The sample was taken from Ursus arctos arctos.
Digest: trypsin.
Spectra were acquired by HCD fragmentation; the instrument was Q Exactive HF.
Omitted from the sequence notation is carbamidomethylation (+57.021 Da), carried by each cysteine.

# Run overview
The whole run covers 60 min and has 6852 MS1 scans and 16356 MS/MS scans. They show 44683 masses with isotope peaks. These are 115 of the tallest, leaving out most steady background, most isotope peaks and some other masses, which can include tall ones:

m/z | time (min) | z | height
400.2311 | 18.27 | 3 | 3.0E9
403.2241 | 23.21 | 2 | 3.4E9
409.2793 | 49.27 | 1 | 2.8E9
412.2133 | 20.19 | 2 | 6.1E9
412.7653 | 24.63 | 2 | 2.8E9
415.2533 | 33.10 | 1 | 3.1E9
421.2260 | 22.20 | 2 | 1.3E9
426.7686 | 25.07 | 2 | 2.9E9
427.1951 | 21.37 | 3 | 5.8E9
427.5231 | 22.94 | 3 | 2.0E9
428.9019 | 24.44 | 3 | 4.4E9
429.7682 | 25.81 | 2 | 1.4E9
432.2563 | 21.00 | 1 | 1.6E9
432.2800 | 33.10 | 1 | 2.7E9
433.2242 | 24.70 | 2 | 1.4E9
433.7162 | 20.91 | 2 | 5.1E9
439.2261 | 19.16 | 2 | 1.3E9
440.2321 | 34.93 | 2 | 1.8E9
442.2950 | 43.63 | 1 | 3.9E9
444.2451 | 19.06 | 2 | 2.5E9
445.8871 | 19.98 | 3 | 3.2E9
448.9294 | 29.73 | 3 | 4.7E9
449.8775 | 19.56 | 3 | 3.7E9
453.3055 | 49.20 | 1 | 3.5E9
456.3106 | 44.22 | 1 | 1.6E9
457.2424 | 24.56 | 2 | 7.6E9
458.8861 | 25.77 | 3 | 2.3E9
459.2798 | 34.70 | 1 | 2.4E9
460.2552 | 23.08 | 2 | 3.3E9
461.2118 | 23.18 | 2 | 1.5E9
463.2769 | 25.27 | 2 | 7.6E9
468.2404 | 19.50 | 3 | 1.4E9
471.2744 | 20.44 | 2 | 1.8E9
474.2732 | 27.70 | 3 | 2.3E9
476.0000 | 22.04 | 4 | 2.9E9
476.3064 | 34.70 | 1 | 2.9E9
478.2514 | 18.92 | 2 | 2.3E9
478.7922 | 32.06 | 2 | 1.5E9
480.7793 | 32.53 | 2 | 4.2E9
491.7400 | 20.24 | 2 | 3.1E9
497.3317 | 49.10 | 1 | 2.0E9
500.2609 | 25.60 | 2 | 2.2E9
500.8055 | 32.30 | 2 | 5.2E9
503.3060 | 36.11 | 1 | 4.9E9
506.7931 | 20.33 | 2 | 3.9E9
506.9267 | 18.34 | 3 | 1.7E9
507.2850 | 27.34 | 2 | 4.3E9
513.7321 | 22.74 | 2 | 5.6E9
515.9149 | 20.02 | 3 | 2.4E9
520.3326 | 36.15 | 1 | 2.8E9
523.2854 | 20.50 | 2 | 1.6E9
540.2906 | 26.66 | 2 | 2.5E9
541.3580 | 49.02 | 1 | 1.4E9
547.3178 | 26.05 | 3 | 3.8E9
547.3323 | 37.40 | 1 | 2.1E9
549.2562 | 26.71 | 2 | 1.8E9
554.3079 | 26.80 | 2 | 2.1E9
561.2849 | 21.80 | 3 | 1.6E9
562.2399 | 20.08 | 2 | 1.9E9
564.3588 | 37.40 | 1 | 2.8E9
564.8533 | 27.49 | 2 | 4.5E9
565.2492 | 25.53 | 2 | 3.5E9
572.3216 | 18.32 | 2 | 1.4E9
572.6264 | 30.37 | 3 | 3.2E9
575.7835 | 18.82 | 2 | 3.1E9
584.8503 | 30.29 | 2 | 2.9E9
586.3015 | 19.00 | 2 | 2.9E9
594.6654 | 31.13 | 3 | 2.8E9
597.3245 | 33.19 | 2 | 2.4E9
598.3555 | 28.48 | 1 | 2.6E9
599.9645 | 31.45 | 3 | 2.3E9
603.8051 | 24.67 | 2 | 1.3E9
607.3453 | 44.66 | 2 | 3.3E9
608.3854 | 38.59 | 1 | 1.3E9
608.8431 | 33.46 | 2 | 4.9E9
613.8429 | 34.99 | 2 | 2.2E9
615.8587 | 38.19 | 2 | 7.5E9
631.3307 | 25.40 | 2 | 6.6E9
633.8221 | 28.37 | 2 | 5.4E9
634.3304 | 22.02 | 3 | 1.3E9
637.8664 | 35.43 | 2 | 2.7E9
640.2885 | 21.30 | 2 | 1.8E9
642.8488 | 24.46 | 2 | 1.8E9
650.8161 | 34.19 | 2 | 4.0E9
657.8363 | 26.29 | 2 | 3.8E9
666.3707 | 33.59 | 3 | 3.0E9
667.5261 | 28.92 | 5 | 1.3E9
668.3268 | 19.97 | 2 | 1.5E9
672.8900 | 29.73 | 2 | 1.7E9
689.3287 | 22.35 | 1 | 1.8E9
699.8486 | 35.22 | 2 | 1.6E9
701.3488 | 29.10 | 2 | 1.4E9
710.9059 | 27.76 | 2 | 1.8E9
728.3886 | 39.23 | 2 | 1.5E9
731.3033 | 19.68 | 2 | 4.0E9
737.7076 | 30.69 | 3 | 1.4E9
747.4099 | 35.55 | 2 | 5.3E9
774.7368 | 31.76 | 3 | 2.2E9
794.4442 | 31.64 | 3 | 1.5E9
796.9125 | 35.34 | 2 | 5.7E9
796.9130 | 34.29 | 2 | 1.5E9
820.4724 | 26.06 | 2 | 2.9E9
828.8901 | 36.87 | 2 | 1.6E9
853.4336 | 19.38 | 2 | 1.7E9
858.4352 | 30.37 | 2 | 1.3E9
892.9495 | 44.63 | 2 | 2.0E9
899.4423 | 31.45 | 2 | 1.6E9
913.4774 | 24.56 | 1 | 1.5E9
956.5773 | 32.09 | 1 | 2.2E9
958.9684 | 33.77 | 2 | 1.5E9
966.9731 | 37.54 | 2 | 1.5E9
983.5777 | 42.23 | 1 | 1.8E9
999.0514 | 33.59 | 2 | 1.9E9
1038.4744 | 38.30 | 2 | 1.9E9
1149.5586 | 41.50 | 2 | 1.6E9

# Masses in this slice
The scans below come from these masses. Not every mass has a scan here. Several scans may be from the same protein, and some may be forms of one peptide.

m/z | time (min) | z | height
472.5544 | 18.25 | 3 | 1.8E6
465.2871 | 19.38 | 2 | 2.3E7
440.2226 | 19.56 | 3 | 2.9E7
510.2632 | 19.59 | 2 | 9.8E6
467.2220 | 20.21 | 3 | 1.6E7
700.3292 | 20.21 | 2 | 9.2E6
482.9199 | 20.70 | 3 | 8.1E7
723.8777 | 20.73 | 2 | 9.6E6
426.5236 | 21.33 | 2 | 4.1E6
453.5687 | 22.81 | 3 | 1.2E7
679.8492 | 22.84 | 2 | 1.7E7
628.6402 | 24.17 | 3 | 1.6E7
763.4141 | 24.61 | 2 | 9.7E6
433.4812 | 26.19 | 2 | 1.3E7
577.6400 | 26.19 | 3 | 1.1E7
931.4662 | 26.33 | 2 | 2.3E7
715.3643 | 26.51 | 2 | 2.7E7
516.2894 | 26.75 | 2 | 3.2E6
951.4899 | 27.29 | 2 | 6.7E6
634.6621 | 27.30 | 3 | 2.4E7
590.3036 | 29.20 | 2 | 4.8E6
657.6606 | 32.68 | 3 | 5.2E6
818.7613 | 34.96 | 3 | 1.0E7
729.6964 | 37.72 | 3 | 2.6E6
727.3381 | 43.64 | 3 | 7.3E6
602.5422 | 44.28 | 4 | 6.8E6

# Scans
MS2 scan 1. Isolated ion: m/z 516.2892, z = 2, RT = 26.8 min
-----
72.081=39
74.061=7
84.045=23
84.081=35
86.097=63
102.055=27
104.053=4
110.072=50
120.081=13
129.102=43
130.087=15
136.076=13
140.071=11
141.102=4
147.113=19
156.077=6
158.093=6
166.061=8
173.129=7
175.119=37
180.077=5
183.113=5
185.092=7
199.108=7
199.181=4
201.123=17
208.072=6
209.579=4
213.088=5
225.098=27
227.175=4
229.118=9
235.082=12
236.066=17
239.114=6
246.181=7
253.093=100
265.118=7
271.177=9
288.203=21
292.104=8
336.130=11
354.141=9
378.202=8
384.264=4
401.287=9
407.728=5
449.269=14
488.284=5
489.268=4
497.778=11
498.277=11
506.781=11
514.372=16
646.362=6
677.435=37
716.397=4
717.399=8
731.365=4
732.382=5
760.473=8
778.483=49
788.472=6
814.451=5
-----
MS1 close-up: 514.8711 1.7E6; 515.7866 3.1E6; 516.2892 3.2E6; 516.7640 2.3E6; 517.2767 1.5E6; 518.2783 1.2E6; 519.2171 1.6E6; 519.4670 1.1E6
Peaks accounted for: 253.093 -> b2; 86.097 -> imm L/I; 110.072 -> imm H; 778.483 -> y6; 677.435 -> y5; 175.119 -> y1; 225.098 -> a2; 288.203 -> y2; 514.372 -> y4; 449.269 -> y7-H2O++; 136.076 -> imm Y; 235.082 -> b2-H2O; 336.130 -> b3-H2O; 506.781 -> prec-H2O++; 354.141 -> b3; 271.177 -> y2-NH3; 401.287 -> y3; 378.202 -> internal TYL; 760.473 -> y6-H2O; 265.118 -> internal TY; 74.061 -> imm T; 239.114 -> internal HT; 158.093 -> y1-NH3; 199.181 -> internal LI-CO; 227.175 -> internal LI; 384.264 -> y3-NH3
Best match: DHTYLILR picked at isotope +1
Reliability: confident

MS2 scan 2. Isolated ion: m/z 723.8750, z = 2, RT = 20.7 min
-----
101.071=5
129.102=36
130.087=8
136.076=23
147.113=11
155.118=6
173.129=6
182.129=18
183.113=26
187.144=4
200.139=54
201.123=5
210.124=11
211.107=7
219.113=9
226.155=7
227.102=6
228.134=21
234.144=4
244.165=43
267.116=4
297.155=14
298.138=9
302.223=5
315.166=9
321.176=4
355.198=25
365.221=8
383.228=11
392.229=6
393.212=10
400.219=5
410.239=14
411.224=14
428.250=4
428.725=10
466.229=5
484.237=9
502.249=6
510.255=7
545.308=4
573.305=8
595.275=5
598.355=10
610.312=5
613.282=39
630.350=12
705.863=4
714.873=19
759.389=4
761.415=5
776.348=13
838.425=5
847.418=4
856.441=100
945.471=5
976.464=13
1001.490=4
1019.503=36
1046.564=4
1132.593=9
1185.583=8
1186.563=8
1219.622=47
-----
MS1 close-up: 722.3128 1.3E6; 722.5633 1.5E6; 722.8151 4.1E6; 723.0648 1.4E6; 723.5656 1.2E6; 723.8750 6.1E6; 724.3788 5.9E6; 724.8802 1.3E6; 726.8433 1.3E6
Peaks accounted for: 856.441 -> y7; 200.139 -> a2; 1219.622 -> y10; 244.165 -> y2; 613.282 -> internal PEKEE; 129.102 -> y1-H2O; 1019.503 -> y8; 183.113 -> internal SL-H2O; 355.198 -> y3-H2O; 136.076 -> imm Y; 228.134 -> b2; 714.873 -> prec-H2O++; 297.155 -> b3-H2O; 410.239 -> b4-H2O; 411.224 -> b4-NH3; 630.350 -> y5; 210.124 -> b2-H2O; 147.113 -> y1; 428.725 -> y7++; 315.166 -> b3; 298.138 -> b3-NH3; 484.237 -> y4-H2O; 1132.593 -> y9; 1185.583 -> b10-H2O; 1186.563 -> b10-NH3; 130.087 -> y1-NH3; 573.305 -> b5-H2O; 226.155 -> y2-H2O; 211.107 -> b2-NH3; 510.255 -> y8++; 502.249 -> y4; 173.129 -> internal SL-CO; 227.102 -> internal PE; 838.425 -> y7-H2O; 610.312 -> y10++; 101.071 -> a1; 201.123 -> internal SL; 759.389 -> y6; 1001.490 -> y8-H2O; 428.250 -> b4
Best match: QVSLYPEKEEPK
Reliability: confident

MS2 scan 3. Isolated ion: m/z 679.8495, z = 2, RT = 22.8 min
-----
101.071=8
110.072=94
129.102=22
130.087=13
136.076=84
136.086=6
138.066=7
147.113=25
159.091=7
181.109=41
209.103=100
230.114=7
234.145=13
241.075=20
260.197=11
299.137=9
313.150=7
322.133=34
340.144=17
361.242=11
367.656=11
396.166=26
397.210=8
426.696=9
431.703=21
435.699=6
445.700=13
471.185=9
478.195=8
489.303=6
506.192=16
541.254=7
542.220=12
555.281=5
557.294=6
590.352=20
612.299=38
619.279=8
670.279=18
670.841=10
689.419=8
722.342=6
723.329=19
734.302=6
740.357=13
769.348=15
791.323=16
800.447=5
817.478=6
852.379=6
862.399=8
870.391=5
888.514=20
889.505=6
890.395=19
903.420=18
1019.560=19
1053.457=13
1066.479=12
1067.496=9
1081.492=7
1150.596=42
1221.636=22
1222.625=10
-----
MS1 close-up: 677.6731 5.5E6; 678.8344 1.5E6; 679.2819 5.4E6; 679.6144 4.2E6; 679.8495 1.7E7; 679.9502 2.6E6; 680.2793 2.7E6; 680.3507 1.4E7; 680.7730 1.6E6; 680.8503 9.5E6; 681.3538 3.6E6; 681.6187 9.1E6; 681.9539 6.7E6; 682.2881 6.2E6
Peaks accounted for: 209.103 -> b2; 110.072 -> imm H; 1150.596 -> y10; 181.109 -> a2; 322.133 -> b3-H2O; 147.113 -> y1; 129.102 -> y1-H2O; 1221.636 -> y11; 888.514 -> y8; 590.352 -> y5; 1019.560 -> y9; 670.279 -> b6; 340.144 -> b3; 769.348 -> b7; 130.087 -> y1-NH3; 542.220 -> b5; 260.197 -> y2; 361.242 -> y3; 670.841 -> prec-H2O++; 471.185 -> b4; 426.696 -> b8-H2O++; 101.071 -> imm Q; 689.419 -> y6; 230.114 -> internal TQ; 541.254 -> b10-H2O++; 1081.492 -> b10-H2O; 435.699 -> b8++; 489.303 -> y4; 817.478 -> y7; 852.379 -> b8-H2O; 870.391 -> b8; 800.447 -> y7-NH3
Best match: HAMMAQVTQTLK
Reliability: confident

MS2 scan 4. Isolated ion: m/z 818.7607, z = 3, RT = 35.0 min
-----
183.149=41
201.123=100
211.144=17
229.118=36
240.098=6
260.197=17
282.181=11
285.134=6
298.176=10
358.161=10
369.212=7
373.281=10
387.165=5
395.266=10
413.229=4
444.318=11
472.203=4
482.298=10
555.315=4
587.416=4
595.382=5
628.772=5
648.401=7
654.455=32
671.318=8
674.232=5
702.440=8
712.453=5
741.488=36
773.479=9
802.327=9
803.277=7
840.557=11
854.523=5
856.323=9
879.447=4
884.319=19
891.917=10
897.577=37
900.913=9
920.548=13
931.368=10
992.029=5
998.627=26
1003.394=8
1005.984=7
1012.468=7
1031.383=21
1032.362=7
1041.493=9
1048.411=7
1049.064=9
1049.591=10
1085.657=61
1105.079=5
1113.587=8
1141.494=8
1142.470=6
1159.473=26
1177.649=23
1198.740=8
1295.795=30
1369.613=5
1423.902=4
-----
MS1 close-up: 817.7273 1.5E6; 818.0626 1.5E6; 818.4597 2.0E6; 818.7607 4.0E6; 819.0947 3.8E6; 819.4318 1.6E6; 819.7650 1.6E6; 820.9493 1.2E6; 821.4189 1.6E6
Peaks accounted for: 201.123 -> a2; 1085.657 -> y11; 183.149 -> internal PI-CO; 897.577 -> y9; 229.118 -> b2; 741.488 -> y7; 654.455 -> y6; 1295.795 -> y13; 998.627 -> y10; 1159.473 -> b9; 1031.383 -> b8; 884.319 -> b7; 260.197 -> y2; 211.144 -> internal PI; 444.318 -> y4; 840.557 -> y8; 282.181 -> internal PLA; 298.176 -> internal PIS; 891.917 -> b16-H2O++; 373.281 -> y3; 395.266 -> internal PLAL; 358.161 -> b3; 1041.493 -> b19++; 1049.064 -> y19++; 900.913 -> b16++; 856.323 -> a7; 1003.394 -> a8; 1113.587 -> y20++; 1198.740 -> y12; 648.401 -> y13++; 1005.984 -> b18++; 369.212 -> internal SPLA; 285.134 -> internal HF; 1369.613 -> b11; 1105.079 -> y20-NH3++; 628.772 -> b10++; 712.453 -> y14++; 1423.902 -> y14; 472.203 -> b4; 555.315 -> internal PISTGV; 413.229 -> internal HFK
Best match: DLENCDHFKPISTGVSPLALIK
Reliability: confident

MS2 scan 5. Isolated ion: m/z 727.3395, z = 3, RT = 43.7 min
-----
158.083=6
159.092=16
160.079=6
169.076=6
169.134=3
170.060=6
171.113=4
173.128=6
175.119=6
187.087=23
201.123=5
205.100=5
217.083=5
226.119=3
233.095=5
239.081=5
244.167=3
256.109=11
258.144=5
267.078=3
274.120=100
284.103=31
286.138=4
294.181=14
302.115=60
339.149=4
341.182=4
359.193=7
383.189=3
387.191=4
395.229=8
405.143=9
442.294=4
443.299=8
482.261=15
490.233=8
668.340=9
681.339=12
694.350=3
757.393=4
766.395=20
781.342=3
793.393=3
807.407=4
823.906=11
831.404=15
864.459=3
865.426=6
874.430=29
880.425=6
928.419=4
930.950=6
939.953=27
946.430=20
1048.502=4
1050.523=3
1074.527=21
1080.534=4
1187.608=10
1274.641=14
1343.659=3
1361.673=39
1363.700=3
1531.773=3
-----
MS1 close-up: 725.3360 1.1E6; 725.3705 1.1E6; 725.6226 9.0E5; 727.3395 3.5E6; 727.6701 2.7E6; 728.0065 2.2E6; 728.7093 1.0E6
Peaks accounted for: 274.120 -> a2; 302.115 -> b2; 1361.673 -> y11; 284.103 -> b2-H2O; 874.430 -> y15++; 939.953 -> y16++; 1074.527 -> y8; 946.430 -> y7; 766.395 -> y13++; 159.092 -> imm W; 482.261 -> y4; 831.404 -> y6; 294.181 -> y2; 1274.641 -> y10; 681.339 -> y11++; 823.906 -> y14++; 1187.608 -> y9; 668.340 -> y5; 405.143 -> internal MTDG; 395.229 -> y3; 930.950 -> y16-H2O++; 173.128 -> internal IS-CO; 865.426 -> y15-H2O++; 217.083 -> internal TD; 205.100 -> internal MT-CO; 233.095 -> internal MT; 201.123 -> internal IS; 258.144 -> internal GIS; 171.113 -> internal GI; 928.419 -> y7-H2O; 286.138 -> internal DGI; 757.393 -> y13-H2O++; 1531.773 -> y13; 1343.659 -> y11-H2O
Best match: DWMTDGISSLKDYWSTFK
Reliability: confident

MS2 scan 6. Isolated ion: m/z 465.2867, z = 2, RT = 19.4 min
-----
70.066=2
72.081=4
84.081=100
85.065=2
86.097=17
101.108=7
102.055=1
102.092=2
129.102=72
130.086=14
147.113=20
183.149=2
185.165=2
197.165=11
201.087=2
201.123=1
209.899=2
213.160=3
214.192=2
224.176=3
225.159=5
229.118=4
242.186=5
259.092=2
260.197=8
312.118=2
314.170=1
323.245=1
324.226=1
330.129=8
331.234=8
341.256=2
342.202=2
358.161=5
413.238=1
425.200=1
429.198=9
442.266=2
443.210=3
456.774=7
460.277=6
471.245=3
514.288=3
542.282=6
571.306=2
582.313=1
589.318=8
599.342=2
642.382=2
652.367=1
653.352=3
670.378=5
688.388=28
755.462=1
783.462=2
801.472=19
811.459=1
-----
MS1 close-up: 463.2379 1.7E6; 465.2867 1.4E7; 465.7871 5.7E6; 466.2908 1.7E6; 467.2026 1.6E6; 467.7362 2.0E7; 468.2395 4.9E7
Peaks accounted for: 84.081 -> imm K-NH3; 129.102 -> y1-H2O; 688.388 -> y6; 147.113 -> y1; 801.472 -> y7; 86.097 -> imm L/I; 130.086 -> y1-NH3; 429.198 -> internal VEEA; 260.197 -> y2; 589.318 -> y5; 331.234 -> y3; 330.129 -> internal EEA; 456.774 -> prec-NH3++; 101.108 -> a1; 460.277 -> y4; 242.186 -> b2; 670.378 -> b6; 225.159 -> b2-NH3; 358.161 -> internal VEE; 229.118 -> internal VE; 72.081 -> imm V; 224.176 -> b2-H2O; 443.210 -> internal EEAL; 213.160 -> internal LV; 471.245 -> internal LVEE; 653.352 -> b6-NH3; 185.165 -> internal LV-CO; 312.118 -> internal EEA-H2O; 571.306 -> y5-H2O; 259.092 -> internal EE; 214.192 -> a2; 599.342 -> b5; 442.266 -> y4-H2O; 341.256 -> b3; 783.462 -> b7; 342.202 -> internal LVE; 642.382 -> a6; 201.087 -> internal EA; 582.313 -> b5-NH3; 323.245 -> b3-H2O; 652.367 -> b6-H2O; 314.170 -> internal EAL; 755.462 -> a7; 324.226 -> b3-NH3; 102.055 -> imm E; 201.123 -> internal VE-CO
Best match: KLVEEALK
Reliability: confident

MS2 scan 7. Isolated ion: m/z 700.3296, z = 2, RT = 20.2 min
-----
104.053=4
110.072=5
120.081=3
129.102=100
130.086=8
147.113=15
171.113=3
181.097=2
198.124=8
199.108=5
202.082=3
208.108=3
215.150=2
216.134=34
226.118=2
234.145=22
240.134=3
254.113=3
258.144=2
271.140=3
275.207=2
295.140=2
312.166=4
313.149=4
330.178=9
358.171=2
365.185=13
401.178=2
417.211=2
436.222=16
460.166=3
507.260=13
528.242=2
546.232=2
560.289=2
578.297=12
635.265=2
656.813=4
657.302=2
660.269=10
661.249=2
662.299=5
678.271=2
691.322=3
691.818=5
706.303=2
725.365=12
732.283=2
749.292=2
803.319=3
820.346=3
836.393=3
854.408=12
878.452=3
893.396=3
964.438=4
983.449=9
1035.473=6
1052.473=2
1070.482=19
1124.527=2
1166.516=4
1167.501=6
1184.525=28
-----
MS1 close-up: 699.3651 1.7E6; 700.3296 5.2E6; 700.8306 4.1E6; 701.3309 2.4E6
Peaks accounted for: 129.102 -> y1-H2O; 216.134 -> b2; 1184.525 -> y11; 234.145 -> y2; 1070.482 -> y10; 436.222 -> y4; 147.113 -> y1; 507.260 -> y5; 365.185 -> y3; 854.408 -> y8; 725.365 -> y7; 578.297 -> y6; 330.178 -> b3; 983.449 -> y9; 198.124 -> b2-H2O; 130.086 -> y1-NH3; 1167.501 -> y11-NH3; 1035.473 -> b10; 691.818 -> prec-NH3++; 199.108 -> b2-NH3; 104.053 -> imm M; 1166.516 -> b11; 313.149 -> b3-NH3; 964.438 -> b9; 656.813 -> y12++; 312.166 -> b3-H2O; 202.082 -> internal NS; 893.396 -> b8; 460.166 -> internal NSEE; 691.322 -> prec-H2O++; 120.081 -> imm F; 836.393 -> y8-H2O; 417.211 -> b4; 1052.473 -> y10-H2O; 560.289 -> y6-H2O; 528.242 -> b5-H2O
Best match: SKNSEEFAAAMSK
Reliability: confident

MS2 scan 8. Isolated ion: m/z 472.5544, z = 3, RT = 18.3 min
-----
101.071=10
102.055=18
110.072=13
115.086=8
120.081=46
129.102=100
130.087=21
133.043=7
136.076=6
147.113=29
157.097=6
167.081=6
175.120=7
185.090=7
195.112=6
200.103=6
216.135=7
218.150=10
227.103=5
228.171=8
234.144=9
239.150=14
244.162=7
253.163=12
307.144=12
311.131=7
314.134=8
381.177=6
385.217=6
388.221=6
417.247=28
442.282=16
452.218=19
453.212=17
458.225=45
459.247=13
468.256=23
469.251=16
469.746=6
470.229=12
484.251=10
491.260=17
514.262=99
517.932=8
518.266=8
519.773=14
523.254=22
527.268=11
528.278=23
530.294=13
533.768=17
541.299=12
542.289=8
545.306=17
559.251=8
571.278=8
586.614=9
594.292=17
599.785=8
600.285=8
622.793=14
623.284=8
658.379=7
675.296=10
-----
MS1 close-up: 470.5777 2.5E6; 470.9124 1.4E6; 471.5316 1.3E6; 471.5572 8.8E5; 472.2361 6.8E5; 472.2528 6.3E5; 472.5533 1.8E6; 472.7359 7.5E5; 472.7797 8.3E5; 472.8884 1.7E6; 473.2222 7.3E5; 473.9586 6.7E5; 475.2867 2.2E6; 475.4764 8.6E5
Compared with scan 7, the neutral mass is about 16.00 Da heavier. The peaks in common include that scan's b2, y1 and y2. Moved by the same mass: that scan's y3 to 381.177, y4 to 452.218, y5 to 523.254, y6 to 594.292.
Peaks accounted for: 129.102 -> y1-H2O; 120.081 -> imm F; 147.113 -> y1; 523.254 -> y5; 130.087 -> y1-NH3; 452.218 -> y4; 102.055 -> imm E; 594.292 -> y6; 530.294 -> y6-CH4SO; 675.296 -> b6; 234.144 -> y2; 216.135 -> b2; 388.221 -> y4-CH4SO; 200.103 -> b4-H2O++; 381.177 -> y3
Best match: SKNSEEFAAAM(+15.99)SK
Reliability: confident

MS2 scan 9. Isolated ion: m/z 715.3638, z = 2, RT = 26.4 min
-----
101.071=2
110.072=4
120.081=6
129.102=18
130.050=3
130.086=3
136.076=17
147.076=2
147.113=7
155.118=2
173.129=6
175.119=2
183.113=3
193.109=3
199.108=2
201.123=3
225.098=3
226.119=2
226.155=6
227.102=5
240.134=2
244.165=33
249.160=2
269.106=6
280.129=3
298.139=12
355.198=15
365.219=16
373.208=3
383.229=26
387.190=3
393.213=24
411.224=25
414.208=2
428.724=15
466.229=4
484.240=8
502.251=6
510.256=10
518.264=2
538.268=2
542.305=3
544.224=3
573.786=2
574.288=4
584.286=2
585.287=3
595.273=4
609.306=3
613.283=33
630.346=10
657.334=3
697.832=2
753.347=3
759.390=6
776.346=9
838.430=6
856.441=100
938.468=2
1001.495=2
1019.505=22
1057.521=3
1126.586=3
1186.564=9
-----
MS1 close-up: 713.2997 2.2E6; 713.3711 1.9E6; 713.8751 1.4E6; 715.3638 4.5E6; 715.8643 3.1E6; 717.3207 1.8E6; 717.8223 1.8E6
Relative to scan 2, this peptide measures about 17.02 Da lighter. Recurring here: that scan's y2, y4, y5, y6, y7, y7++, y8 and y8++. Moved by the same mass: scan 2's b3 to 298.139, b4 to 411.224.
Peaks accounted for: 856.441 -> y7; 613.283 -> internal PEKEE; 244.165 -> y2; 383.229 -> a4; 411.224 -> b4; 393.213 -> b4-H2O; 1019.505 -> y8; 129.102 -> y1-H2O; 136.076 -> imm Y; 355.198 -> y3-H2O; 428.724 -> y7++; 298.139 -> b3; 510.256 -> y8++; 630.346 -> y5; 1186.564 -> b10; 484.240 -> y4-H2O; 147.113 -> y1; 226.155 -> y2-H2O; 173.129 -> internal SL-CO; 759.390 -> y6; 838.430 -> y7-H2O; 502.251 -> y4; 227.102 -> internal PE; 574.288 -> b5; 183.113 -> a2; 130.086 -> y1-NH3; 201.123 -> internal SL; 387.190 -> internal EKE; 373.208 -> y3; 280.129 -> b3-H2O; 1057.521 -> b9; 1001.495 -> y8-H2O; 101.071 -> imm Q; 199.108 -> internal PE-CO; 518.264 -> internal YPEK
Best match: (-17.03)-QVSLYPEKEEPK
Reliability: confident

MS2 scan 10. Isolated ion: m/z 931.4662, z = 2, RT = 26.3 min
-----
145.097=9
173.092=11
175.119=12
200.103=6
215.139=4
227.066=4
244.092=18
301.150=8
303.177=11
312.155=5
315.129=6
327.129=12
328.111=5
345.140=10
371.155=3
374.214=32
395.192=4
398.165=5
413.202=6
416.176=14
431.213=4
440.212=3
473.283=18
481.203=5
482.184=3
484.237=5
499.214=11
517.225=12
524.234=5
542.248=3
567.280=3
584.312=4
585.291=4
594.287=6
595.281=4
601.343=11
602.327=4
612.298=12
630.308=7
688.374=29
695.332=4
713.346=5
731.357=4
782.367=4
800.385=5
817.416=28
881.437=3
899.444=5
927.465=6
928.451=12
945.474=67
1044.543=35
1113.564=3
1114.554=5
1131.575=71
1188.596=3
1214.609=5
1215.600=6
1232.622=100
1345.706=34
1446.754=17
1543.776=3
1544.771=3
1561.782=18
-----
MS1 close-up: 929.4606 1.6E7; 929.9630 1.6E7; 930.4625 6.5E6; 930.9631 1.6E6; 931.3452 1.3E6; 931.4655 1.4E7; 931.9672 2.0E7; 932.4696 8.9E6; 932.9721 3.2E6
Peaks accounted for: 1232.622 -> y11; 1131.575 -> y10; 945.474 -> y8; 1044.543 -> y9; 1345.706 -> y12; 374.214 -> y3; 688.374 -> y6; 817.416 -> y7; 244.092 -> internal QD; 473.283 -> y4; 1561.782 -> y14; 1446.754 -> y13; 416.176 -> b4; 175.119 -> y1; 612.298 -> b6-H2O; 327.129 -> internal QDT-H2O; 928.451 -> y8-NH3; 517.225 -> b5; 173.092 -> b2; 303.177 -> y2; 499.214 -> b5-H2O; 601.343 -> y5; 345.140 -> internal QDT; 145.097 -> a2; 301.150 -> b3; 630.308 -> b6; 315.129 -> internal AQD; 1215.600 -> y11-NH3; 927.465 -> y8-H2O; 200.103 -> internal AQ; 713.346 -> b7-H2O; 1214.609 -> y11-H2O; 1114.554 -> y10-NH3; 398.165 -> b4-H2O; 800.385 -> b8-H2O; 899.444 -> b9-H2O; 215.139 -> internal TL; 731.357 -> b7; 431.213 -> internal DTLT; 584.312 -> y5-NH3; 1544.771 -> y14-H2O isotope; 1113.564 -> y10-H2O; 1543.776 -> y14-H2O
Best match: TAQDTLTSVQESQVAQR
Reliability: confident

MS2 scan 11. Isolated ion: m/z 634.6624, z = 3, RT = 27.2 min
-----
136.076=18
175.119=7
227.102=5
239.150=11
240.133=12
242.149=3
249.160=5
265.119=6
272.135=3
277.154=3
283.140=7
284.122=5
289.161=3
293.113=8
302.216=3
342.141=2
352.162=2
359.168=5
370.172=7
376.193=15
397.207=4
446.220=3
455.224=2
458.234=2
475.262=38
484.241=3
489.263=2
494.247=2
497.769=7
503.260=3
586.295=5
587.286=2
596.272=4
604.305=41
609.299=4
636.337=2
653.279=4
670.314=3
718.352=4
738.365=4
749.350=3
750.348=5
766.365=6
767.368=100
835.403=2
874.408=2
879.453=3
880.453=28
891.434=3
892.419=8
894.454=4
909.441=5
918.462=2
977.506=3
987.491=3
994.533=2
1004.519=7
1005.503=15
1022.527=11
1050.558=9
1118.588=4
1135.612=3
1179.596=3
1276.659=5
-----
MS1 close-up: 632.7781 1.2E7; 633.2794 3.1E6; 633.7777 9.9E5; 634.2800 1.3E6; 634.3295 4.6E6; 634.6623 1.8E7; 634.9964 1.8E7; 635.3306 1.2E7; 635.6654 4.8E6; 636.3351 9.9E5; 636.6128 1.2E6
Peaks accounted for: 767.368 -> y6; 604.305 -> y5; 475.262 -> y4; 880.453 -> y7; 136.076 -> imm Y; 376.193 -> y3; 1005.503 -> b10-NH3; 240.133 -> b2-NH3; 239.150 -> b2-H2O; 1022.527 -> b10; 1050.558 -> y9; 892.419 -> b9-NH3; 293.113 -> internal YE; 370.172 -> internal PGQS; 283.140 -> internal PGQ; 175.119 -> y1; 1004.519 -> b10-H2O; 265.119 -> internal YE-CO; 766.365 -> y14-NH3++; 249.160 -> internal IY-CO; 909.441 -> b9; 284.122 -> internal PEG; 586.295 -> y5-H2O; 1276.659 -> y11; 750.348 -> y6-NH3; 227.102 -> internal PE; 359.168 -> y3-NH3; 596.272 -> internal PGQSPE; 609.299 -> b6-NH3; 1118.588 -> b11-NH3; 397.207 -> internal PEGL; 1135.612 -> b11; 272.135 -> y2-NH3; 277.154 -> internal IY; 891.434 -> b9-H2O; 1179.596 -> y10; 446.220 -> b9-H2O++; 289.161 -> y2; 458.234 -> y4-NH3; 994.533 -> a10; 455.224 -> b9++
Best match: QKPGQSPEGLIYEVSNR
Reliability: confident

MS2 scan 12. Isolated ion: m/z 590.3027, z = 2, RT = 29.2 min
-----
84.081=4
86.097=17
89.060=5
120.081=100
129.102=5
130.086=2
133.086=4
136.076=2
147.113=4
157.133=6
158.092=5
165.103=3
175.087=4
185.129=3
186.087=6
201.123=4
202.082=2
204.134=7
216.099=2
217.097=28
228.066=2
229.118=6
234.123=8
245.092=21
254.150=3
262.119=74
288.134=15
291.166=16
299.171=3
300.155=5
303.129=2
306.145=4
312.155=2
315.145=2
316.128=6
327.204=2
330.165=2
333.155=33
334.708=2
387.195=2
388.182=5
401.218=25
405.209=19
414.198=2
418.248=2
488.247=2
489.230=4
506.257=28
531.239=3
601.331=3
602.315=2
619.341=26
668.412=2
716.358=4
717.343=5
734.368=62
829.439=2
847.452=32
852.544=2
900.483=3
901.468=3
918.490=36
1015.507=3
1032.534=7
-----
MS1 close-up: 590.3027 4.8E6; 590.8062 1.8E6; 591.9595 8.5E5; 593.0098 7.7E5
Peaks accounted for: 120.081 -> imm F; 262.119 -> b2; 734.368 -> y7; 918.490 -> y9; 333.155 -> b3; 847.452 -> y8; 506.257 -> y5; 619.341 -> y6; 245.092 -> b2-NH3; 405.209 -> y4; 86.097 -> imm L/I; 291.166 -> y3; 234.123 -> a2; 204.134 -> y2; 1032.534 -> y10; 316.128 -> b3-NH3; 229.118 -> internal LD; 157.133 -> internal AL-CO; 186.087 -> internal NA; 300.155 -> internal ALD; 129.102 -> y1-H2O; 158.092 -> internal NA-CO; 388.182 -> y4-NH3; 717.343 -> y7-NH3; 147.113 -> y1; 84.081 -> imm K-NH3; 716.358 -> y7-H2O; 489.230 -> y5-NH3; 201.123 -> internal LD-CO; 299.171 -> internal NAL; 185.129 -> internal AL; 900.483 -> y9-H2O; 601.331 -> y6-H2O; 1015.507 -> y10-NH3; 901.468 -> y9-NH3; 829.439 -> y8-H2O; 315.145 -> b3-H2O; 414.198 -> internal NALD; 488.247 -> y5-H2O; 202.082 -> internal NS; 330.165 -> internal DLT; 602.315 -> y6-NH3; 387.195 -> y4-H2O; 303.129 -> internal TNS; 216.099 -> internal TN; 130.086 -> y1-NH3; 312.155 -> internal DLT-H2O
Best match: FNALDLTNSGK
Reliability: confident

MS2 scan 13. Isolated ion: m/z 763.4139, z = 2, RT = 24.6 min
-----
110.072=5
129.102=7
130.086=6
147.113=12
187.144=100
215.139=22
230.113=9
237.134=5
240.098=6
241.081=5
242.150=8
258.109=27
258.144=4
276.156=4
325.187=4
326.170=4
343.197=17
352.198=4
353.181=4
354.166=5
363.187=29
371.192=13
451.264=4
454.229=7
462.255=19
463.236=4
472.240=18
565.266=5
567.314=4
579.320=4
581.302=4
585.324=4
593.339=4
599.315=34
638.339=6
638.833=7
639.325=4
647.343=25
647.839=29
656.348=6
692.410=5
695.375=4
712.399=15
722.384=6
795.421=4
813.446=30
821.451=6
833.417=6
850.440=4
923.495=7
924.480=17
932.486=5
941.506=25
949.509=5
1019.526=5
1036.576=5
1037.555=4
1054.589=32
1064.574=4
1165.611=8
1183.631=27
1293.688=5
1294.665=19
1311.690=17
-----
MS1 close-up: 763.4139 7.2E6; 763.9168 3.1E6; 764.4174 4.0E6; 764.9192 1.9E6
Peaks accounted for: 187.144 -> a2; 599.315 -> y5; 1054.589 -> y9; 813.446 -> y7; 363.187 -> y3; 647.839 -> y11-NH3++; 258.109 -> internal QE; 1183.631 -> y10; 647.343 -> y11-H2O++; 941.506 -> y8; 215.139 -> b2; 462.255 -> y4; 1294.665 -> y11-NH3; 472.240 -> b4; 343.197 -> b3; 1311.690 -> y11; 924.480 -> y8-NH3; 712.399 -> y6; 371.192 -> internal IQE; 147.113 -> y1; 230.113 -> internal QT; 242.150 -> internal IQ; 1165.611 -> y10-H2O; 454.229 -> b4-H2O; 129.102 -> y1-H2O; 923.495 -> y8-H2O; 656.348 -> y11++; 240.098 -> internal QE-H2O; 130.086 -> y1-NH3; 1293.688 -> y11-H2O; 1036.576 -> y9-H2O; 237.134 -> internal HV; 110.072 -> imm H; 352.198 -> internal TLH; 567.314 -> b5-H2O; 258.144 -> y2-H2O; 326.170 -> b3-NH3; 276.156 -> y2; 585.324 -> b5; 1064.574 -> b9; 353.181 -> internal IQE-H2O; 325.187 -> b3-H2O; 451.264 -> internal TLHV; 581.302 -> y5-H2O; 1037.555 -> y9-NH3; 695.375 -> b6-H2O
Best match: TIQELQTLHVSEK
Reliability: confident

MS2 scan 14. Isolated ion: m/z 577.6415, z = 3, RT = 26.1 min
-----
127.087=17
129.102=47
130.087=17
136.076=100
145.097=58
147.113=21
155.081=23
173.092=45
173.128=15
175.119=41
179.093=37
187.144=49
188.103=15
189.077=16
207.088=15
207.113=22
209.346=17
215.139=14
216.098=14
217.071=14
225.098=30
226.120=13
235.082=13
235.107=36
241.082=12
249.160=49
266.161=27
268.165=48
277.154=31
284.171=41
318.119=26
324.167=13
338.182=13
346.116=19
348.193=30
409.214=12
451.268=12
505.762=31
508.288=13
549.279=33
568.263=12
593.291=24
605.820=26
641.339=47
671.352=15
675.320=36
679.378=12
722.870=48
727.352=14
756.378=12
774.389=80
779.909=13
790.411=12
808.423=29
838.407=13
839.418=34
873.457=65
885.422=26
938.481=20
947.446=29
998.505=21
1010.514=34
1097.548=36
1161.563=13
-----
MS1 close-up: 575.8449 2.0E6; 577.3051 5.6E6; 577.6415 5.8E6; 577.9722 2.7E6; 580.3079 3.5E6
Peaks accounted for: 136.076 -> imm Y; 774.389 -> y6; 873.457 -> y7; 145.097 -> a2; 187.144 -> internal TL-CO; 249.160 -> internal LY-CO; 722.870 -> y12++; 268.165 -> b3-H2O; 129.102 -> y1-H2O; 641.339 -> y11++; 173.092 -> b2; 284.171 -> y2; 235.107 -> internal YA; 1097.548 -> y9; 675.320 -> y5; 1010.514 -> y8; 549.279 -> y9++; 277.154 -> internal LY; 505.762 -> y8++; 225.098 -> internal SH; 348.193 -> internal LYA; 266.161 -> y2-H2O; 605.820 -> y10++; 155.081 -> b2-H2O; 207.113 -> internal YA-CO; 147.113 -> y1; 130.087 -> y1-NH3; 207.088 -> internal SH-H2O; 215.139 -> internal TL; 338.182 -> internal LSH; 324.167 -> internal SHV
Best match: ATLYALSHVVNNYHK picked at isotope +1
Reliability: confident

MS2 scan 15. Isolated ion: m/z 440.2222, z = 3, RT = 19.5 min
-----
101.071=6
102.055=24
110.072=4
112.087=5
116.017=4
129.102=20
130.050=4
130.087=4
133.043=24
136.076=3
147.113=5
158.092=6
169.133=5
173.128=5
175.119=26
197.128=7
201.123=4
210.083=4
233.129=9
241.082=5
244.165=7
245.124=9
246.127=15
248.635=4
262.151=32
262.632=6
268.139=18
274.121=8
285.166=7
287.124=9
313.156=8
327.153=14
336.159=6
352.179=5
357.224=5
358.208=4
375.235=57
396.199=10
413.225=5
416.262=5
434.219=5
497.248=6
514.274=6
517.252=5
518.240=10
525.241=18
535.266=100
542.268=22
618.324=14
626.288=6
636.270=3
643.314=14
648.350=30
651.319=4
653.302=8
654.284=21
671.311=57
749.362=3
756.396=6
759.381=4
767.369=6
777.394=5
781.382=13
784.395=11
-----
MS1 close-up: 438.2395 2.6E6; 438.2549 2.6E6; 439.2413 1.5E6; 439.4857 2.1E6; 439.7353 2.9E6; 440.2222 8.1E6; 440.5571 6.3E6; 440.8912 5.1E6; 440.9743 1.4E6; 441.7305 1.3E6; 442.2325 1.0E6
Peaks accounted for: 535.266 -> y4; 375.235 -> y3; 671.311 -> b5; 262.151 -> y2; 648.350 -> y5; 175.119 -> y1; 102.055 -> imm E; 133.043 -> imm C(cam); 542.268 -> b4; 654.284 -> b5-NH3; 268.139 -> y4++; 525.241 -> b4-NH3; 246.127 -> internal LC-CO; 327.153 -> b5-H2O++; 643.314 -> a5; 784.395 -> b6; 396.199 -> b3-NH3; 518.240 -> y4-NH3; 245.124 -> y2-NH3; 274.121 -> internal LC; 653.302 -> b5-H2O; 285.166 -> b2; 101.071 -> a1; 767.369 -> b6-NH3; 514.274 -> a4; 336.159 -> b5++; 158.092 -> y1-NH3; 262.632 -> b4-H2O++; 756.396 -> a6; 413.225 -> b3; 777.394 -> y6; 173.128 -> internal LS-CO; 357.224 -> y3-H2O; 434.219 -> prec-H2O+++; 112.087 -> imm R-NH3; 517.252 -> y4-H2O; 759.381 -> y6-H2O; 358.208 -> y3-NH3; 201.123 -> internal LS
Best match: QRQEELCLSR
Reliability: confident

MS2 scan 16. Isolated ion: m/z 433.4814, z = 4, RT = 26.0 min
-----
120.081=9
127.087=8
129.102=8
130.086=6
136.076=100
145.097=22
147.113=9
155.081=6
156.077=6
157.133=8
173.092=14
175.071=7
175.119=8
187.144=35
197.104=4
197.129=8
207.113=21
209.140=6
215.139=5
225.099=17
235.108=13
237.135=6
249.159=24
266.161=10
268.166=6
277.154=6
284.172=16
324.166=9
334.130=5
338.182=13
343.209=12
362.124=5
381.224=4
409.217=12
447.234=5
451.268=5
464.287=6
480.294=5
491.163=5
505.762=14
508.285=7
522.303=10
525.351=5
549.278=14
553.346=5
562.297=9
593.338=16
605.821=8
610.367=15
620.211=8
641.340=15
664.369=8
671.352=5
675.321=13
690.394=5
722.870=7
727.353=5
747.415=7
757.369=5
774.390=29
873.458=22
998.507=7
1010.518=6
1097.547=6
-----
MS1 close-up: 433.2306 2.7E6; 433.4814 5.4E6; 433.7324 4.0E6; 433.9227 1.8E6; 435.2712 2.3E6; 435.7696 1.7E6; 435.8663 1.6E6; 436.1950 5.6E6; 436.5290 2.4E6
Peaks accounted for: 136.076 -> imm Y; 187.144 -> internal TL-CO; 774.390 -> y6; 249.159 -> internal LY-CO; 145.097 -> a2; 873.458 -> y7; 207.113 -> internal YA-CO; 225.099 -> internal SH; 284.172 -> y2; 641.340 -> y11++; 549.278 -> y9++; 173.092 -> b2; 505.762 -> y8++; 235.108 -> internal YA; 338.182 -> internal LSH; 675.321 -> y5; 409.217 -> internal ALSH; 266.161 -> y2-H2O; 147.113 -> y1; 324.166 -> internal SHV; 197.129 -> internal TL-H2O; 129.102 -> y1-H2O; 605.821 -> y10++; 722.870 -> y12++; 130.086 -> y1-NH3; 1097.547 -> y9; 237.135 -> internal HV; 1010.518 -> y8; 277.154 -> internal LY; 155.081 -> b2-H2O; 268.166 -> b3-H2O; 209.140 -> internal HV-CO; 757.369 -> y6-NH3; 447.234 -> y3; 215.139 -> internal TL; 197.104 -> internal SH-CO
Best match: ATLYALSHVVNNYHK picked at isotope +1
Reliability: confident

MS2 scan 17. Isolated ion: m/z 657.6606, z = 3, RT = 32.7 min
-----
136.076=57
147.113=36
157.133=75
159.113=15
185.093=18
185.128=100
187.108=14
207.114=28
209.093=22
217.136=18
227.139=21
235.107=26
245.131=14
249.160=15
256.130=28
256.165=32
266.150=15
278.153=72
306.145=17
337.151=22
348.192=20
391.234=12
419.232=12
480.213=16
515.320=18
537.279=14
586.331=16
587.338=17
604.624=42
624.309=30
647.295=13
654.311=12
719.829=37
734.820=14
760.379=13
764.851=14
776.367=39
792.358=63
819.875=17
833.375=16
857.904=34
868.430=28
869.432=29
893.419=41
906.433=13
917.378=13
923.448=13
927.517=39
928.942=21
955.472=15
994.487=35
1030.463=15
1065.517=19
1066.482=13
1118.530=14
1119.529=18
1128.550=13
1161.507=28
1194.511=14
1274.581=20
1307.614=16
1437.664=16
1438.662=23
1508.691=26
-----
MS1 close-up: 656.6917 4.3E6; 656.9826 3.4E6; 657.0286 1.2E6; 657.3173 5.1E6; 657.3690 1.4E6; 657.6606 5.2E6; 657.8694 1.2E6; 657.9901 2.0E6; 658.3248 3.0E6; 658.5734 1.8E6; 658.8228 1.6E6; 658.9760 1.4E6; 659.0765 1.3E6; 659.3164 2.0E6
Peaks accounted for: 185.128 -> b2; 157.133 -> a2; 278.153 -> y2; 792.358 -> y7; 136.076 -> imm Y; 893.419 -> y15++; 776.367 -> y13++; 719.829 -> y12++; 147.113 -> y1; 857.904 -> y14++; 256.165 -> b3; 207.114 -> internal AY-CO; 235.107 -> internal AY; 1438.662 -> y12; 928.942 -> y16++; 348.192 -> internal AYL; 185.093 -> internal PS; 217.136 -> internal LM-CO; 306.145 -> internal AAY; 1307.614 -> y11; 480.213 -> y4; 245.131 -> internal LM; 1194.511 -> y10; 391.234 -> a4; 419.232 -> b4; 654.311 -> y11++
Best match: LAAYLMLMRDPSQSDMK picked at isotope +1
Reliability: fairly confident

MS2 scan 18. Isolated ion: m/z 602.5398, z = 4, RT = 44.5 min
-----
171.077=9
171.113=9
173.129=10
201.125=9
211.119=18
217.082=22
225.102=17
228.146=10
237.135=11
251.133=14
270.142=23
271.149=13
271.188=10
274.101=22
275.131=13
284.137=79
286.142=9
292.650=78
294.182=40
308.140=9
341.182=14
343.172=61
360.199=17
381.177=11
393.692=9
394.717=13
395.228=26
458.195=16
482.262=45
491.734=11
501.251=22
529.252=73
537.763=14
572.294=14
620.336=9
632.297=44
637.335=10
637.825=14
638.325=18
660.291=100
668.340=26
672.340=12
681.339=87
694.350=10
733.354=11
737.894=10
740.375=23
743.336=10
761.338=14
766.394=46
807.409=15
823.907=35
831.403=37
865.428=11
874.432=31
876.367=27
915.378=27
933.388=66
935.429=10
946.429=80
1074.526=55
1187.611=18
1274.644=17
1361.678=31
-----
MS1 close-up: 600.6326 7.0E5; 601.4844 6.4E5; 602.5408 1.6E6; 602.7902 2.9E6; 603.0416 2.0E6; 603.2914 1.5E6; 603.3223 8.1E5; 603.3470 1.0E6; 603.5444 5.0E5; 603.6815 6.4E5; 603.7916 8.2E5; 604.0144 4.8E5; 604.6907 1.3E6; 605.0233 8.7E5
Compared with scan 5, the neutral mass is about 227.13 Da heavier. Recurring here: that scan's y8, y9, y10, y11, y11++, y13++, y14++ and y15++. Shifted by that mass: that scan's b2 to 529.252 (b4 here).
Peaks accounted for: 660.291 -> b5; 681.339 -> y11++; 946.429 -> y7; 529.252 -> b4; 933.388 -> b8; 343.172 -> b3; 1074.526 -> y8; 766.394 -> y13++; 482.262 -> y4; 632.297 -> a5; 294.182 -> y2; 831.403 -> y6; 823.907 -> y14++; 874.432 -> y15++; 1361.678 -> y11; 915.378 -> b8-H2O; 876.367 -> b7; 668.340 -> y5; 395.228 -> y3; 274.101 -> internal TDG; 217.082 -> internal TD; 638.325 -> y10++ isotope; 1187.611 -> y9; 211.119 -> b2-NH3; 1274.644 -> y10; 458.195 -> b8-H2O++; 637.825 -> y10++; 537.763 -> y8++; 761.338 -> b6; 672.340 -> y11-H2O++; 865.428 -> y15-H2O++; 381.177 -> b6++; 228.146 -> b2; 173.129 -> internal IS-CO; 743.336 -> b6-H2O; 171.113 -> internal GI; 286.142 -> internal DGI; 201.125 -> internal IS
Best match: ARDWMTDGISSLKDYWSTFK
Reliability: confident

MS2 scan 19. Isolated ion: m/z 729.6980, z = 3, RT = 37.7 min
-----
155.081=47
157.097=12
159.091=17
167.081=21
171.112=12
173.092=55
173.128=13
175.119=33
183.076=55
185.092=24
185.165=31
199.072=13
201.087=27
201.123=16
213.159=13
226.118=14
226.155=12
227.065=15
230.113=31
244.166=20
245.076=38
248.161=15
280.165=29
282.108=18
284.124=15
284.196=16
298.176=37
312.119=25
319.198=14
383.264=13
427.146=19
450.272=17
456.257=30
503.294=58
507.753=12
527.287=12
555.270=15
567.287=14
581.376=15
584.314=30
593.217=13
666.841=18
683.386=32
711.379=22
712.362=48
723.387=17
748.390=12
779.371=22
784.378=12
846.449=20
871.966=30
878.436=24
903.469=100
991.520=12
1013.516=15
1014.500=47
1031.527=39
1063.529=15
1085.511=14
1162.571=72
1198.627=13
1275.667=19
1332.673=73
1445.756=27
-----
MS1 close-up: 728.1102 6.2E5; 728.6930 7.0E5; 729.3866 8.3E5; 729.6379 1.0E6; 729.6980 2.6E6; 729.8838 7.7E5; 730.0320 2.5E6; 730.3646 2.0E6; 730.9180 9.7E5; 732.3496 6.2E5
Peaks accounted for: 903.469 -> y8; 1332.673 -> y12; 1162.571 -> y10; 183.076 -> b2-H2O; 173.092 -> a2; 1014.500 -> y9-NH3; 1031.527 -> y9; 245.076 -> internal ED; 298.176 -> internal PSL; 683.386 -> y6; 871.966 -> y16++; 456.257 -> y4; 584.314 -> y5; 280.165 -> internal PSL-H2O; 201.087 -> b2; 1445.756 -> y13; 312.119 -> b3-H2O; 185.092 -> internal PS; 167.081 -> internal PS-H2O; 846.449 -> y7; 427.146 -> b4-H2O; 666.841 -> y12++; 723.387 -> y13++; 201.123 -> internal SL; 284.196 -> internal LLG; 227.065 -> internal ED-H2O; 248.161 -> y2; 1013.516 -> y9-H2O; 319.198 -> y3; 567.287 -> y5-NH3; 173.128 -> internal SL-CO; 507.753 -> y9-NH3++; 157.097 -> internal PS-CO; 171.112 -> internal LG
Best match: EAEDPSLLGLMQGYVQHATK
Reliability: confident

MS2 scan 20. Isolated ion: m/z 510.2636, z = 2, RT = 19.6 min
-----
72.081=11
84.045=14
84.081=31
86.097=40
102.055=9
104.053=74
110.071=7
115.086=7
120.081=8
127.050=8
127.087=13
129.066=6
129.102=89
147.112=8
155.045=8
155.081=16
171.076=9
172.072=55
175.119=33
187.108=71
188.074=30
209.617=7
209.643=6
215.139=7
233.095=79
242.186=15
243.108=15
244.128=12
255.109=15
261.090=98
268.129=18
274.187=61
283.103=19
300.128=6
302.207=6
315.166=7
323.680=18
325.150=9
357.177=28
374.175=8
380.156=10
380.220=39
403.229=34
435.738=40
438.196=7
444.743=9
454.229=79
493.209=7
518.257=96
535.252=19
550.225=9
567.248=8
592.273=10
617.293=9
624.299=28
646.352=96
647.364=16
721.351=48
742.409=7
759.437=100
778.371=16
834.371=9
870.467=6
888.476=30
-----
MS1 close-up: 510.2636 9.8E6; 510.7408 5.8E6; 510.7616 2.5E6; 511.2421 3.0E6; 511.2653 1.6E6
Peaks accounted for: 759.437 -> y6; 261.090 -> b2; 518.257 -> y4; 646.352 -> y5; 233.095 -> a2; 104.053 -> imm M; 274.187 -> y2; 435.738 -> y7-H2O++; 86.097 -> imm L/I; 380.220 -> y6++; 403.229 -> y3; 175.119 -> y1; 84.081 -> imm K-NH3; 888.476 -> y7; 323.680 -> y5++; 242.186 -> internal LK; 84.045 -> imm E-H2O; 244.128 -> internal KD; 72.081 -> imm V; 444.743 -> y7++; 102.055 -> imm E; 617.293 -> b5; 374.175 -> b3; 742.409 -> y6-NH3; 315.166 -> y5-NH3++; 870.467 -> y7-H2O
Best match: MELKDEVR
Reliability: confident

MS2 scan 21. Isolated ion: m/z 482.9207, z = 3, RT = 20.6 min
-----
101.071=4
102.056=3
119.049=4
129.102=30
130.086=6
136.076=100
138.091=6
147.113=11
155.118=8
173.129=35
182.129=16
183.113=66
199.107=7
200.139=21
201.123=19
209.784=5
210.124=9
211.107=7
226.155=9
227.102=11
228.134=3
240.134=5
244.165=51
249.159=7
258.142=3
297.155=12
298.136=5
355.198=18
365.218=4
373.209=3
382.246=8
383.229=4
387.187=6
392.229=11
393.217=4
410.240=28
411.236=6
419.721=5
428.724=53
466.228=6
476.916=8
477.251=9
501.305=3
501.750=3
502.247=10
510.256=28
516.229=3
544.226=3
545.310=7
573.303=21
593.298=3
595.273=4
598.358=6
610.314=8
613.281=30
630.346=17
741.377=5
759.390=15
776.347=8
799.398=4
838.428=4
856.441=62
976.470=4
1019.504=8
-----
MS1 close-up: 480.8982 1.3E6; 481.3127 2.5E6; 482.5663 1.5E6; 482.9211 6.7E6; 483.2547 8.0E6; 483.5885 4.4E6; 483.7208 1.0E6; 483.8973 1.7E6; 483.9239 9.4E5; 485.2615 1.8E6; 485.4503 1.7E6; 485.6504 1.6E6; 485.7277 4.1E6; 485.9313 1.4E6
Same neutral mass as scan 2, in a different charge state and at about the same time. Shared peaks include scan 2's y4, y5, y6, y7, y7++, y8, y8++ and y10++.
Peaks accounted for: 136.076 -> imm Y; 183.113 -> internal SL-H2O; 856.441 -> y7; 428.724 -> y7++; 244.165 -> y2; 173.129 -> internal SL-CO; 129.102 -> y1-H2O; 613.281 -> internal PEKEE; 410.240 -> b4-H2O; 510.256 -> y8++; 200.139 -> a2; 573.303 -> b5-H2O; 201.123 -> internal SL; 355.198 -> y3-H2O; 630.346 -> y5; 759.390 -> y6; 297.155 -> b3-H2O; 227.102 -> internal PE; 147.113 -> y1; 502.247 -> y4; 226.155 -> y2-H2O; 477.251 -> prec-H2O+++ isotope; 210.124 -> b2-H2O; 1019.504 -> y8; 610.314 -> y10++; 476.916 -> prec-H2O+++; 199.107 -> internal PE-CO; 211.107 -> b2-NH3; 130.086 -> y1-NH3; 387.187 -> internal EKE; 298.136 -> b3-NH3; 419.721 -> y7-H2O++; 741.377 -> y6-H2O; 101.071 -> a1; 838.428 -> y7-H2O; 799.398 -> b7-H2O; 373.209 -> y3; 516.229 -> internal EKEE; 228.134 -> b2; 593.298 -> b10-H2O++; 102.056 -> imm E
Best match: QVSLYPEKEEPK
Reliability: confident

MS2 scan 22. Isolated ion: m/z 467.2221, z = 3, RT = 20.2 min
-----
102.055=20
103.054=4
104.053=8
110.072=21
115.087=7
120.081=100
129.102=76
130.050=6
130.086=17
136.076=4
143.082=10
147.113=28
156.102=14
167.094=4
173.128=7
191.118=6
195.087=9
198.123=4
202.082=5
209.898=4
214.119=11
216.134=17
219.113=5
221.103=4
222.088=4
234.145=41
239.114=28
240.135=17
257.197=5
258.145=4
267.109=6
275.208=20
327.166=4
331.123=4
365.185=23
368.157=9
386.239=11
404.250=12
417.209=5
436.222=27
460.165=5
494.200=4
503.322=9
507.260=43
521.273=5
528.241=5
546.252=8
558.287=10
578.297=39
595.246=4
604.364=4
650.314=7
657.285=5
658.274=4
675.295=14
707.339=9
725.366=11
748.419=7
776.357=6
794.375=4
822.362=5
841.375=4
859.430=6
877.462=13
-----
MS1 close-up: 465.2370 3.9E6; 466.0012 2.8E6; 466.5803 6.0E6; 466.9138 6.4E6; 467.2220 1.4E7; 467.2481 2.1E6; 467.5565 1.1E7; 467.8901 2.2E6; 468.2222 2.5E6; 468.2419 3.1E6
Same neutral mass as scan 7, in a different charge state and at about the same time. Recurring here: that scan's b4, y1, y2, y3, y4, y5, y6 and y7.
Peaks accounted for: 120.081 -> imm F; 129.102 -> y1-H2O; 507.260 -> y5; 234.145 -> y2; 578.297 -> y6; 147.113 -> y1; 436.222 -> y4; 365.185 -> y3; 102.055 -> imm E; 130.086 -> y1-NH3; 216.134 -> b2; 675.295 -> b6; 725.366 -> y7; 214.119 -> internal AAA; 143.082 -> internal AA; 104.053 -> imm M; 546.252 -> b5; 115.087 -> internal AA-CO; 191.118 -> internal FA-CO; 657.285 -> b6-H2O; 202.082 -> internal NS; 528.241 -> b5-H2O; 219.113 -> internal FA; 460.165 -> internal NSEE; 822.362 -> b7; 417.209 -> b4; 331.123 -> internal NSE; 198.123 -> b2-H2O; 658.274 -> b6-NH3
Best match: SKNSEEFAAAMSK
Reliability: confident

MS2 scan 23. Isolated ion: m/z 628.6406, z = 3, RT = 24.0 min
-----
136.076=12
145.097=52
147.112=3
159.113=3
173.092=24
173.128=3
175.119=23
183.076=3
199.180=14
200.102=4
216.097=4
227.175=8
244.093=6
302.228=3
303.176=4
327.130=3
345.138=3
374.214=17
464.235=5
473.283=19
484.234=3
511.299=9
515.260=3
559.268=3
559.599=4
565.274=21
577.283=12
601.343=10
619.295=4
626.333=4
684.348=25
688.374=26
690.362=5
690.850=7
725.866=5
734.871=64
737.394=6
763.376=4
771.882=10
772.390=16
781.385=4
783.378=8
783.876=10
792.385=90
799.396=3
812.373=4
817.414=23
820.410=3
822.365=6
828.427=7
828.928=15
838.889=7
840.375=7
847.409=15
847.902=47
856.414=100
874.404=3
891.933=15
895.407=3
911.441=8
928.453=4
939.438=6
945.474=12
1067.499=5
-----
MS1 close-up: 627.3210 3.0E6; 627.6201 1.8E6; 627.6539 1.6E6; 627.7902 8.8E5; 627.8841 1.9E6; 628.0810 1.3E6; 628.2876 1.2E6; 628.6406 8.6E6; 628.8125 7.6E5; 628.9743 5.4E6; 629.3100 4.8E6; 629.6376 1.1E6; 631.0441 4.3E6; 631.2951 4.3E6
Peaks accounted for: -
Best match: unassigned

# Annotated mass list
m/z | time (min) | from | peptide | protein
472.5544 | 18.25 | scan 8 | SKNSEEFAAAM(+15.99)SK | APOB
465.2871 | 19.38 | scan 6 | KLVEEALK | APOB
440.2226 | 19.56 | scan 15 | QRQEELCLSR | RBP4
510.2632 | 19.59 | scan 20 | MELKDEVR | APOB
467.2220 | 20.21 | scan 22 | SKNSEEFAAAMSK | APOB
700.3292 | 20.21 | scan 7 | SKNSEEFAAAMSK | APOB
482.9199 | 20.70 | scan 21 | QVSLYPEKEEPK | APOB
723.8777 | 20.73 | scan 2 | QVSLYPEKEEPK | APOB
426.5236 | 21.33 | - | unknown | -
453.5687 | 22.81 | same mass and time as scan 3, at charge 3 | HAMMAQVTQTLK | APOB
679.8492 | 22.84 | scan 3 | HAMMAQVTQTLK | APOB
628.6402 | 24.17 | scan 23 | unknown | -
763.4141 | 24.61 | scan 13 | TIQELQTLHVSEK | a variant or close relative of APOB
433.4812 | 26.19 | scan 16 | ATLYALSHVVNNYHK picked at isotope +1 | APOB
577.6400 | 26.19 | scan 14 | ATLYALSHVVNNYHK picked at isotope +1 | APOB
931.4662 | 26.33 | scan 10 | TAQDTLTSVQESQVAQR | APOC3
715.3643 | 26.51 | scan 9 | (-17.03)-QVSLYPEKEEPK | APOB
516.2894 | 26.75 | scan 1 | DHTYLILR picked at isotope +1 | APOB
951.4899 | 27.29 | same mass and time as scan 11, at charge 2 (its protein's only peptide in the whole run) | QKPGQSPEGLIYEVSNR | Ig-like domain-containing protein (A0A452TS39) (rests on one peptide)
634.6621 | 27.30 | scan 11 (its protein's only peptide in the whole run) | QKPGQSPEGLIYEVSNR | Ig-like domain-containing protein (A0A452TS39) (rests on one peptide)
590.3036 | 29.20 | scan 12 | FNALDLTNSGK | a variant or close relative of APOB
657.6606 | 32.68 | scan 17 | LAAYLMLMRDPSQSDMK picked at isotope +1 | APOB
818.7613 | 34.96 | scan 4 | DLENCDHFKPISTGVSPLALIK | APOB
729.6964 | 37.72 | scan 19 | EAEDPSLLGLMQGYVQHATK | APOC3
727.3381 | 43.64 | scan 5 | DWMTDGISSLKDYWSTFK | APOC3
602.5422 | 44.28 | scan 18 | ARDWMTDGISSLKDYWSTFK | APOC3

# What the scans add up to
- Scans 1, 2, 3, 4, 6, 7, 8, 9, 12, 13, 14, 16, 17, 20, 21 and 22: 11 peptides of Apolipoprotein B (APOB, A0A452SJS0, Ursus americanus) or of its close relatives.
- Scans 5, 10, 18 and 19: 4 peptides of Apolipoprotein C-III (APOC3, A0A452S109, Ursus americanus). These scans cover residues 22-78 of its 100 residues.